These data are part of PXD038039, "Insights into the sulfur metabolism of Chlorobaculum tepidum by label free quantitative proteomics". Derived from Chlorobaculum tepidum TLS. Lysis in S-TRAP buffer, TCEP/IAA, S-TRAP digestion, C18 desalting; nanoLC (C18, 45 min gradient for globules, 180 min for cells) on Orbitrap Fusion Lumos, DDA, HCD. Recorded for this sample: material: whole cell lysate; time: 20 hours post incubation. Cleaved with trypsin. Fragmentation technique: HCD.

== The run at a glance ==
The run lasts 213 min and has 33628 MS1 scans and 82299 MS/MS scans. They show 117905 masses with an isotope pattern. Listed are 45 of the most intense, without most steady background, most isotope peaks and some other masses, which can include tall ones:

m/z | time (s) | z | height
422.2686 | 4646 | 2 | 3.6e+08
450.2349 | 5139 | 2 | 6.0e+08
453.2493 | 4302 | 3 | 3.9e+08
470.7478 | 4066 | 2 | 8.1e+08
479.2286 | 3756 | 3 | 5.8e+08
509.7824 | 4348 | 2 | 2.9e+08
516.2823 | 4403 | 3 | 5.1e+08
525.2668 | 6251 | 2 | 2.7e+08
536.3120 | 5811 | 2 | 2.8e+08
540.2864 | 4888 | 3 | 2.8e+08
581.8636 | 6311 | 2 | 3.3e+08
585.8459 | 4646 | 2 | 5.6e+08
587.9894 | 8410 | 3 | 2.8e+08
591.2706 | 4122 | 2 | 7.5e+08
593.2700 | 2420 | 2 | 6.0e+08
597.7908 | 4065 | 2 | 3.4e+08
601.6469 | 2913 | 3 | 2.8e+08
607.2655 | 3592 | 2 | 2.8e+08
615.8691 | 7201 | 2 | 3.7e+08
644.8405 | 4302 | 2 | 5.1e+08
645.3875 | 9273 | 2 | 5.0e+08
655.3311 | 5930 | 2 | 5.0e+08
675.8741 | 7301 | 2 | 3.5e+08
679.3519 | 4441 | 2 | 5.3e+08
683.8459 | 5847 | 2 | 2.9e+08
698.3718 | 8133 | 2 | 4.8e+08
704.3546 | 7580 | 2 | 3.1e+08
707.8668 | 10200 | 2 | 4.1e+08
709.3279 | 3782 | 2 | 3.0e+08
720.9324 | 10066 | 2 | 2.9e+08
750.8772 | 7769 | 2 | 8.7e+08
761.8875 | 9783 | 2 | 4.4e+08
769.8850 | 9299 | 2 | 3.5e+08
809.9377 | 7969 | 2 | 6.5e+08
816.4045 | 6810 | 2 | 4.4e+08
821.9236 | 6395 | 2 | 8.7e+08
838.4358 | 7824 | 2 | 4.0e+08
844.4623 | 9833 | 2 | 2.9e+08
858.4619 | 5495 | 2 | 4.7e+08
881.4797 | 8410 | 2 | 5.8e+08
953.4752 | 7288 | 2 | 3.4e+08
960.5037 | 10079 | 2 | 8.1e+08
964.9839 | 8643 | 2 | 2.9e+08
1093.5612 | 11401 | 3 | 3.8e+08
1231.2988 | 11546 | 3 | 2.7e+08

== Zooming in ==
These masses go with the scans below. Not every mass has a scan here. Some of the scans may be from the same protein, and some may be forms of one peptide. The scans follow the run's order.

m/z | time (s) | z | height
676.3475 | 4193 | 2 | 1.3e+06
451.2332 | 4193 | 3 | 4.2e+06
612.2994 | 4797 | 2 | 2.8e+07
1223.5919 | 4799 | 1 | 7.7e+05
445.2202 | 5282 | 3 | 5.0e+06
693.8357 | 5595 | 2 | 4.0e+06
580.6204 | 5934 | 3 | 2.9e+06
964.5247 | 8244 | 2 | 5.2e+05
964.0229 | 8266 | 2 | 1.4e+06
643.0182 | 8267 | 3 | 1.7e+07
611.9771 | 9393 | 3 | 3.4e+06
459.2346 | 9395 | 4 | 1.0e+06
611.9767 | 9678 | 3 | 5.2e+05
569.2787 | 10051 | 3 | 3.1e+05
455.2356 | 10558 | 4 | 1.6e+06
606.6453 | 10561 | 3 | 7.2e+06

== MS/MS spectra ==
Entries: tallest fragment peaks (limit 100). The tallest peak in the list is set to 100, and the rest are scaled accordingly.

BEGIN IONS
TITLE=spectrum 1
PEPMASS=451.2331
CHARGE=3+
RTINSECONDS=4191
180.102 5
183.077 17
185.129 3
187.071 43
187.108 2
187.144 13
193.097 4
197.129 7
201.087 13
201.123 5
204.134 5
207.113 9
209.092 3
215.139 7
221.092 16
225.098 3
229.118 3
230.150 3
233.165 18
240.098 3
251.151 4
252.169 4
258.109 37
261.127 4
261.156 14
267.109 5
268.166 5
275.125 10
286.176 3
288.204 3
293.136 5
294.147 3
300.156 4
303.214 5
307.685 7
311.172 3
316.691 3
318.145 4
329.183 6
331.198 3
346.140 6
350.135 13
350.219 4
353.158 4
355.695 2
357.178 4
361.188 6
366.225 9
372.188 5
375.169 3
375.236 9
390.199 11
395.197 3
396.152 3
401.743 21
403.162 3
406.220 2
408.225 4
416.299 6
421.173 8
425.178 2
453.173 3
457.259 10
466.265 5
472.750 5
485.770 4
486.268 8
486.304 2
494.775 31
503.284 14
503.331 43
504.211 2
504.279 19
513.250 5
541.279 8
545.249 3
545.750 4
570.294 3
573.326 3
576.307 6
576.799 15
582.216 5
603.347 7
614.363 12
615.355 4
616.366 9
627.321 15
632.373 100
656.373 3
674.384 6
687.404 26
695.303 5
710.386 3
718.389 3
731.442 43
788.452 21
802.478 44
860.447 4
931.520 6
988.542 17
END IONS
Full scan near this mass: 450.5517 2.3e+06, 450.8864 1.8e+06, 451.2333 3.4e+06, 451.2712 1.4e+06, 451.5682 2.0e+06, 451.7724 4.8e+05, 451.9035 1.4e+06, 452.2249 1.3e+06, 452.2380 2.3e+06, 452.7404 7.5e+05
Annotation:
- y_2 +RK, 303.214
- y_3 +L, 416.299
- y_4 +S, 503.331
- y_4^2, 252.169
- y_5 +E, 632.373
- y_5^2, 316.691
- y_6 +V, 731.442
- y_6^2, 366.225
- y_7 +A, 802.478
- y_7^2, 401.743
- y_8 +E, 931.520
- y_8^2, 466.265
- y_9 +G, 988.542
- y_9^2, 494.775
- y_10^2 +Y, 576.307
- b_2 +EA, 201.087
- b_4 +YG, 421.173
- y_4-NH3, 486.304
- y_5-H2O, 614.363
- y_5-H2O^2, 307.685
- y_8-H2O^2, 457.259
- y_9-H2O^2, 485.770
- b_2-H2O, 183.077
- b_3-H2O, 346.140
- b_4-H2O, 403.162
- internal GE, 187.071
- internal YG-CO, 193.097
- internal SL, 201.123
- internal YG, 221.092
- internal VE, 229.118
- internal GEA-H2O, 240.098
- internal GEA, 258.109
- internal EAV, 300.156
- internal YGE, 350.135
- internal GEAV, 357.178
- internal ESLR, 486.268
Candidate: EAYGEAVESLRK - high, 99%
Another precursor seems to contribute: ITAIIEGGK (2+, m/z 451.27): y_2 204.134, b_2 215.139, y_3 261.156, b_3 286.176, y_4 390.199, y_5 503.284, y_6 616.366, y_7 687.404, y_8 788.452

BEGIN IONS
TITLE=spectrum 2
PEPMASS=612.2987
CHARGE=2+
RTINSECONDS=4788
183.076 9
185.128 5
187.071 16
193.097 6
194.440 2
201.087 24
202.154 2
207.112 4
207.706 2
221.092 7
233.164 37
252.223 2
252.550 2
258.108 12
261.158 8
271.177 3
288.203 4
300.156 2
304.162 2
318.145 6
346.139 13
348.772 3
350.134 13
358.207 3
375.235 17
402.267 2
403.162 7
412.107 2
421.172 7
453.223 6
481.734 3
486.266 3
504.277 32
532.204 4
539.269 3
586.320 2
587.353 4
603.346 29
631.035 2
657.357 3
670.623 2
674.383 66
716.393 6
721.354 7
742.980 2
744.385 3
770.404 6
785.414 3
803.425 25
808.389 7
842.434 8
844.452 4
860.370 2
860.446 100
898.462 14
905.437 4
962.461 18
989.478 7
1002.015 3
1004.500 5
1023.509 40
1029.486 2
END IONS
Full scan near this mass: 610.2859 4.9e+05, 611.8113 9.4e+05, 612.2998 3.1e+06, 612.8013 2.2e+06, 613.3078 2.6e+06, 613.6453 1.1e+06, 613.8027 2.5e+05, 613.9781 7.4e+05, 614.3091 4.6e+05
Relative to scan 1, the neutral mass is about 128.09 Da lighter. The peaks in common include scan 1's b_2 and b_4. Shifted by that mass: that scan's y_3 to 288.203 (y_2 here), y_4 to 375.235 (y_3 here), y_5 to 504.277 (y_4 here), y_6 to 603.346 (y_5 here), y_7 to 674.383 (y_6 here).
Annotation:
- y_2 +LR, 288.203
- y_3 +S, 375.235
- y_4 +E, 504.277
- y_5 +V, 603.346
- y_6 +A, 674.383
- y_7 +E, 803.425
- y_8 +G, 860.446
- y_9 +Y, 1023.509
- b_2 +EA, 201.087
- b_4 +YG, 421.172
- y_2-NH3, 271.177
- y_3-NH3, 358.207
- y_4-H2O, 486.266
- y_5-NH3, 586.320
- y_6-NH3, 657.357
- y_7-H2O, 785.414
- y_8-H2O, 842.434
- y_10-NH3^2, 539.269
- b_2-H2O, 183.076
- b_3-H2O, 346.139
- b_4-H2O, 403.162
- b_5-H2O, 532.204
- internal GE, 187.071
- internal YG-CO, 193.097
- internal YG, 221.092
- internal GEA, 258.108
- internal EAV, 300.156
- internal YGE, 350.134
Candidate: EAYGEAVESLR - high, 99%
Another precursor seems to contribute: FIGPSAEM(+15.99)INK (2+, m/z 611.81): b_2 261.158, y_6 721.354, y_7 808.389, y_8 905.437, b_9 962.461

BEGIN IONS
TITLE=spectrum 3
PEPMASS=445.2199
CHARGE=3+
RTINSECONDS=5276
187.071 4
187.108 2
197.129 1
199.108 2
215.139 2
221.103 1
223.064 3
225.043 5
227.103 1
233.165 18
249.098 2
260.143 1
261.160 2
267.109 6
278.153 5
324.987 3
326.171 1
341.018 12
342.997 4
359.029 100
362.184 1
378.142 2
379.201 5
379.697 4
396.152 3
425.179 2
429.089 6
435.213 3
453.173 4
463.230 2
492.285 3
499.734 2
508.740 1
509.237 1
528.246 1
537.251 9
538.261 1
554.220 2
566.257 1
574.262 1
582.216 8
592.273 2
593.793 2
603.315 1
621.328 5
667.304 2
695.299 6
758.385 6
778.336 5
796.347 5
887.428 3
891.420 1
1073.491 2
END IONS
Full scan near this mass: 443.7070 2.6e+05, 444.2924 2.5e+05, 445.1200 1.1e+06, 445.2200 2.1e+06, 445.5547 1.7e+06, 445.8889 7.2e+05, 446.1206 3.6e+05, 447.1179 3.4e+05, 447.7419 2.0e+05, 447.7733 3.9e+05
Annotation:
- y_2 +MK, 278.153
- y_3 +T, 379.201
- y_4 +I, 492.285
- y_5 +E, 621.328
- y_6 +H, 758.385
- y_6^2, 379.697
- y_7 +E, 887.428
- y_8^2 +E, 508.740
- y_9 +G, 1073.491
- y_9^2, 537.251
- y_10^2 +L, 593.793
- b_2 +FL, 261.160
- y_2-H2O, 260.143
- y_5-H2O, 603.315
- y_7-H2O^2, 435.213
- y_8-H2O^2, 499.734
- y_9-H2O^2, 528.246
- a_2, 233.165
- internal EEH-H2O, 378.142
- internal EEH, 396.152
- internal GEEH, 453.173
- internal EHEI, 509.237
Candidate: FLGEEHEITMK - high, 99%

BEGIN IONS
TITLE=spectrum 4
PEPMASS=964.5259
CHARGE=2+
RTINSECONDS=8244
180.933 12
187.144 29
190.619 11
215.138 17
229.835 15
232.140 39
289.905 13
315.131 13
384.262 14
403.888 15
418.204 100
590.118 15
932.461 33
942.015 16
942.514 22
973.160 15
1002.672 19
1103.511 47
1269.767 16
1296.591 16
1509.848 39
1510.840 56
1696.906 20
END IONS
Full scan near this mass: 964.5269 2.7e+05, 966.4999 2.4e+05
Annotation:
- y_2 +GR, 232.140
- y_4 +GE, 418.204
- y_11, 1103.511
- b_2 +TL, 215.138
- b_15, 1509.848
- a_2, 187.144
- b_15 M+1, 1510.840
Candidate: TLGALLVRPASAFPDGEGR via the M+1 peak - low, 60%; alternatively none of these - low, 40%

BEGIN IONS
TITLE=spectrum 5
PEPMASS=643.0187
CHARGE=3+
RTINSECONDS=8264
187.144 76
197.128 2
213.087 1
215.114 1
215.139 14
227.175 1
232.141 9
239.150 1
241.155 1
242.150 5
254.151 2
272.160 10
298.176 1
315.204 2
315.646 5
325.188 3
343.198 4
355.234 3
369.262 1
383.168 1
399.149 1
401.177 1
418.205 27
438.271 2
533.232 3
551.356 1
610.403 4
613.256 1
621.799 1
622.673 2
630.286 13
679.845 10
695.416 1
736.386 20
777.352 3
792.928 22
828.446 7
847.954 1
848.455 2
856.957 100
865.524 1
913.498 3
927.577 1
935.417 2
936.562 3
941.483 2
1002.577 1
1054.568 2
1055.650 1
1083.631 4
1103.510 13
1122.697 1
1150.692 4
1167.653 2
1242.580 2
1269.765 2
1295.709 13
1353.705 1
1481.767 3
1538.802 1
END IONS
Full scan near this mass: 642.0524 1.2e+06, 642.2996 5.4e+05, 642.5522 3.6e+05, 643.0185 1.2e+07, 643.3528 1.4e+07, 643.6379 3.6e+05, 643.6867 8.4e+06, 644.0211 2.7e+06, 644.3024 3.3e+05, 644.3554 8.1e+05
Annotation:
- y_2 +GR, 232.141
- y_4 +GE, 418.205
- y_5 +D, 533.232
- y_6 +P, 630.286
- y_6^2, 315.646
- y_7 +F, 777.352
- y_9 +SA, 935.417
- y_11 +PA, 1103.510
- y_13^2 +VR, 679.845
- y_14^2 +L, 736.386
- y_15^2 +L, 792.928
- y_16^2 +A, 828.446
- y_17^2 +G, 856.957
- y_18^2 +L, 913.498
- b_2 +TL, 215.139
- b_3 +G, 272.160
- b_4 +A, 343.198
- b_12, 1150.692
- b_17^2, 848.455
- y_2-NH3, 215.114
- y_4-NH3, 401.177
- y_6-NH3, 613.256
- y_12-NH3, 1242.580
- y_12-NH3^2, 621.799
- y_17-H2O^2, 847.954
- b_2-H2O, 197.128
- b_3-H2O, 254.151
- b_4-H2O, 325.188
- b_5-H2O, 438.271
- b_6-H2O, 551.356
- a_2, 187.144
- a_4, 315.204
- a_12, 1122.697
- internal PD, 213.087
- internal LL, 227.175
- internal LGA, 242.150
- internal LGAL, 355.234
- internal LVR, 369.262
- internal PDGE, 399.149
Candidate: TLGALLVRPASAFPDGEGR - high, 99%

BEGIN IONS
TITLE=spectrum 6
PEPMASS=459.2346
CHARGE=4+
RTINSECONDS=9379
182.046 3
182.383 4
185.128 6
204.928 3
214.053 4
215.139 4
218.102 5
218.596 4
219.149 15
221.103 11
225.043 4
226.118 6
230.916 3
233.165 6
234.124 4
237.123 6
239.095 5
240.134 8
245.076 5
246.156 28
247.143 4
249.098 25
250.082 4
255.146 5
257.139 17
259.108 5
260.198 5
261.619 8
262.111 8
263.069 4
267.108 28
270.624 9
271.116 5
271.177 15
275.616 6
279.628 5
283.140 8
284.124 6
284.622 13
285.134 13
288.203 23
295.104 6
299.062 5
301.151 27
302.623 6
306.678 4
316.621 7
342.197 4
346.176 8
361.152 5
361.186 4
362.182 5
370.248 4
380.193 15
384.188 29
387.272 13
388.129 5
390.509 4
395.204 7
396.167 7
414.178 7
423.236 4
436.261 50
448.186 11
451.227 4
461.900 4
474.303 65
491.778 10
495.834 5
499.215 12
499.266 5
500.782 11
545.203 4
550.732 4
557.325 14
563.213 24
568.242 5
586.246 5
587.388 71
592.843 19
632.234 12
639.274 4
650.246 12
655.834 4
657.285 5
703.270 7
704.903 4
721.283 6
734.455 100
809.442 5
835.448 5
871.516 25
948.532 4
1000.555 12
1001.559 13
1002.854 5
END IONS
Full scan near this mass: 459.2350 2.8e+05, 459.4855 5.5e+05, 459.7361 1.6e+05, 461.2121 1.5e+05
Annotation:
- y_2 +LR, 288.203
- y_3 +V, 387.272
- y_4 +S, 474.303
- y_5 +I, 587.388
- y_6 +F, 734.455
- y_7 +H, 871.516
- y_7^2, 436.261
- y_8 +E, 1000.555
- y_8^2, 500.782
- y_9^2 +L, 557.325
- y_10^2 +A, 592.843
- b_3 +KGD, 301.151
- b_4 +M(+15.99), 448.186
- b_5 +D, 563.213
- b_6 +S, 650.246
- b_7 +A, 721.283
- b_10^2 +LEH, 550.732
- y_2-NH3, 271.177
- y_3-NH3, 370.248
- y_8-H2O^2, 491.778
- b_3-H2O, 283.140
- b_3-NH3, 284.124
- b_4-CH4SO, 384.188
- b_5-CH4SO, 499.215
- b_5-H2O, 545.203
- b_6-CH4SO, 586.246
- b_6-H2O, 632.234
- b_6-H2O^2, 316.621
- b_7-CH4SO, 657.285
- b_7-H2O, 703.270
- internal AL, 185.128
- internal EH-H2O, 249.098
- internal HF-CO, 257.139
- internal DM(+15.99), 263.069
- internal EH, 267.108
- internal HF, 285.134
- internal LEH-H2O, 362.182
- internal LEH, 380.193
- internal EHF-H2O, 396.167
- internal EHF, 414.178
- internal ALEH, 451.227
- y_8 M+1, 1001.559
Candidate: KGDM(+15.99)DSALEHFISVLR - high, 99%

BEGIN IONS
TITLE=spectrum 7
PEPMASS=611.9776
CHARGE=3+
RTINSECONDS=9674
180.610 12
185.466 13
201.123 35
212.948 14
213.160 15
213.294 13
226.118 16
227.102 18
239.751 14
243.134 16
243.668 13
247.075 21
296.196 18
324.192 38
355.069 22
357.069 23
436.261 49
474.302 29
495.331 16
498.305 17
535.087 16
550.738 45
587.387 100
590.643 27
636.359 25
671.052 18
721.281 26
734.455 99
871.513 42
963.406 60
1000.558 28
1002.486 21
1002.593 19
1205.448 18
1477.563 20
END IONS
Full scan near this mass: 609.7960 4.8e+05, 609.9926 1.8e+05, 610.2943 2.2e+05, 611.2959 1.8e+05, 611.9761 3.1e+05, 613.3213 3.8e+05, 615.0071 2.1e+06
Same neutral mass as scan 6, in a different charge state, but 5 min later. Recurring here: scan 6's b_7, b_10^2, y_4, y_5, y_6, y_7, y_7^2 and y_8.
Annotation:
- y_4, 474.302
- y_5 +I, 587.387
- y_6 +F, 734.455
- y_7 +H, 871.513
- y_7^2, 436.261
- y_8 +E, 1000.558
- y_11^2 +SAL, 636.359
- b_7, 721.281
- b_9 +LE, 963.406
- b_10^2 +H, 550.738
- prec-CH4SO^3, 590.643
- internal IS, 201.123
- internal VL, 213.160
- internal LE, 243.134
Candidate: KGDM(+15.99)DSALEHFISVLR - fairly high, 90%

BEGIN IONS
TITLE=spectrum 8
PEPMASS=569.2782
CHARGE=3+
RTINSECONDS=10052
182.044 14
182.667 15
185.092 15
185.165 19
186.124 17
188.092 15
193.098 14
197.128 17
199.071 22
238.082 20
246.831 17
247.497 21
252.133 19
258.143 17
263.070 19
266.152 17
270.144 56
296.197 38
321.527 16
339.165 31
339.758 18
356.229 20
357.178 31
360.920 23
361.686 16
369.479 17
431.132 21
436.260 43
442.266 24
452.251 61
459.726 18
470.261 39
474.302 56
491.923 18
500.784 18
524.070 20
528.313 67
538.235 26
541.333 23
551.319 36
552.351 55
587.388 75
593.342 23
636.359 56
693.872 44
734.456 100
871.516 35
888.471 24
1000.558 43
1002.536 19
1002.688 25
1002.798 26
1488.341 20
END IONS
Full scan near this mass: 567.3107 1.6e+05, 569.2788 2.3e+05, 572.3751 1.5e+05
Relative to scan 6, the neutral mass is about 128.10 Da lighter. The peaks in common include scan 6's y_4, y_5, y_6, y_7, y_7^2, y_8 and y_8^2.
Annotation:
- y_4, 474.302
- y_5 +I, 587.388
- y_6 +F, 734.456
- y_7 +H, 871.516
- y_7^2, 436.260
- y_8 +E, 1000.558
- y_8^2, 500.784
- y_11^2 +SAL, 636.359
- y_12^2 +D, 693.872
Candidate: GDM(+15.99)DSALEHFISVLR - high, 99%

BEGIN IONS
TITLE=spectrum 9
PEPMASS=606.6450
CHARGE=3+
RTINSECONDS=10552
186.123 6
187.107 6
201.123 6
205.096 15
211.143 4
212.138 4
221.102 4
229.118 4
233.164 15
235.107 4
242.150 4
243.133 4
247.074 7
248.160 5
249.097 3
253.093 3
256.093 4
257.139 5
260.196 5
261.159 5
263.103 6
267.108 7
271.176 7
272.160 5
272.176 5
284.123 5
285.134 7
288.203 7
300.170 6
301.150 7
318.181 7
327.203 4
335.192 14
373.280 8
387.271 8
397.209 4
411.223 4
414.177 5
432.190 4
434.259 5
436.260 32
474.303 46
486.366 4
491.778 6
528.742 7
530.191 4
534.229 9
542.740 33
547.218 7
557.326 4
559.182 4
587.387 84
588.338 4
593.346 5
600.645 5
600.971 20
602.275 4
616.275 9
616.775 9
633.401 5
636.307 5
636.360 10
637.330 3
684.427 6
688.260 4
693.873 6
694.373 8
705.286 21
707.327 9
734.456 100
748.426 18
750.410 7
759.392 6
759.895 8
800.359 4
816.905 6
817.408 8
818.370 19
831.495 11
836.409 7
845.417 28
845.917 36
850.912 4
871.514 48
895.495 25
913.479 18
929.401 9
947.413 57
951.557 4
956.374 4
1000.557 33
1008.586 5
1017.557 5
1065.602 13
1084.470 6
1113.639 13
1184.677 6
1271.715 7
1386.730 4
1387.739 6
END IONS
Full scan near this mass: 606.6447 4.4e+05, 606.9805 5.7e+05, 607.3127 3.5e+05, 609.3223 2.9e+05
Relative to scan 6, this peptide measures about 16.00 Da lighter. Shared peaks include scan 6's y_3, y_4, y_5, y_6, y_7, y_7^2, y_8 and y_9^2. Shifted by that mass, divided by the ion's charge: that scan's b_4 to 432.190, b_5 to 547.218, b_7 to 705.286, b_10^2 to 542.740.
Annotation:
- y_2 +LR, 288.203
- y_3 +V, 387.271
- y_4 +S, 474.303
- y_5 +I, 587.387
- y_6 +F, 734.456
- y_7 +H, 871.514
- y_7^2, 436.260
- y_8 +E, 1000.557
- y_9 +L, 1113.639
- y_9^2, 557.326
- y_10 +A, 1184.677
- y_11 +S, 1271.715
- y_11^2, 636.360
- y_12 +D, 1386.730
- y_12^2, 693.873
- y_13^2 +M, 759.392
- y_14^2 +D, 816.905
- y_15^2 +G, 845.417
- b_2 +KG, 186.123
- b_3 +D, 301.150
- b_4 +M, 432.190
- b_5 +D, 547.218
- b_7 +SA, 705.286
- b_8 +L, 818.370
- b_9 +E, 947.413
- b_10 +H, 1084.470
- b_10^2, 542.740
- b_11^2 +F, 616.275
- y_2-NH3, 271.176
- y_8-H2O^2, 491.778
- y_15-H2O^2, 836.409
- b_3-NH3, 284.123
- b_4-H2O, 414.177
- b_5-NH3, 530.191
- b_7-NH3, 688.260
- b_8-H2O, 800.359
- b_9-H2O, 929.401
- b_10-NH3^2, 534.229
- b_13-H2O^2, 707.327
- prec-H2O^3, 600.645
- prec-NH3^3, 600.971
- internal SV, 187.107
- internal IS, 201.123
- internal FI-CO, 233.164
- internal LE, 243.133
- internal DM, 247.074
- internal EH-H2O, 249.097
- internal HF-CO, 257.139
- internal FI, 261.159
- internal EH, 267.108
- internal SAL, 272.160
- internal HF, 285.134
- b_11^2 M+1, 616.775
- y_12^2 M+1, 694.373
- y_13^2 M+1, 759.895
- y_14^2 M+1, 817.408
- y_15^2 M+1, 845.917
- y_12 M+1, 1387.739
Candidate: KGDMDSALEHFISVLR - high, 99%
Another precursor seems to contribute: FGLFDM(+15.99)ILIK (2+, m/z 606.84): b_2 205.096, y_2 260.196, b_3 318.181, y_3 373.280, y_4 486.366, y_5 633.401, y_6 748.426, y_7 895.495, y_8 1008.586, y_9 1065.602

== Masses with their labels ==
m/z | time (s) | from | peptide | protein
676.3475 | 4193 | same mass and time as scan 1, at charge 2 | EAYGEAVESLRK | Thioredoxin (Q8KD40)
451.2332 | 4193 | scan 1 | EAYGEAVESLRK | Thioredoxin (Q8KD40)
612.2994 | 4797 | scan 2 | EAYGEAVESLR | Thioredoxin (Q8KD40)
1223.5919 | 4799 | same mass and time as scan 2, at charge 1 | EAYGEAVESLR | Thioredoxin (Q8KD40)
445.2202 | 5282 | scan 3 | FLGEEHEITMK | Thioredoxin (Q8KD40)
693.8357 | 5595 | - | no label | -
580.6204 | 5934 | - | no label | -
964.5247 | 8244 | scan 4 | TLGALLVRPASAFPDGEGR via the M+1 peak (uncertain) | Thioredoxin (Q8KD40), if the peptide is right
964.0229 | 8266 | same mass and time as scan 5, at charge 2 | TLGALLVRPASAFPDGEGR | Thioredoxin (Q8KD40)
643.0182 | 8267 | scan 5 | TLGALLVRPASAFPDGEGR | Thioredoxin (Q8KD40)
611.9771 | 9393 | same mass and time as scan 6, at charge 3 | KGDM(+15.99)DSALEHFISVLR | Thioredoxin (Q8KD40)
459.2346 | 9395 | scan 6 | KGDM(+15.99)DSALEHFISVLR | Thioredoxin (Q8KD40)
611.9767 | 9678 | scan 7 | KGDM(+15.99)DSALEHFISVLR | Thioredoxin (Q8KD40)
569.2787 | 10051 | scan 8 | GDM(+15.99)DSALEHFISVLR | Thioredoxin (Q8KD40)
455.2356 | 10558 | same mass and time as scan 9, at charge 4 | KGDMDSALEHFISVLR | Thioredoxin (Q8KD40)
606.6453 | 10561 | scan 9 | KGDMDSALEHFISVLR | Thioredoxin (Q8KD40)

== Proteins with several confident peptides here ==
- Scans 1, 2, 3, 5, 6, 7, 8 and 9: 6 peptides of Thioredoxin (CT1215, Q8KD40). These scans cover residues 184-229 and 249-259 of its 268 residues. Scan 4 may belong here too.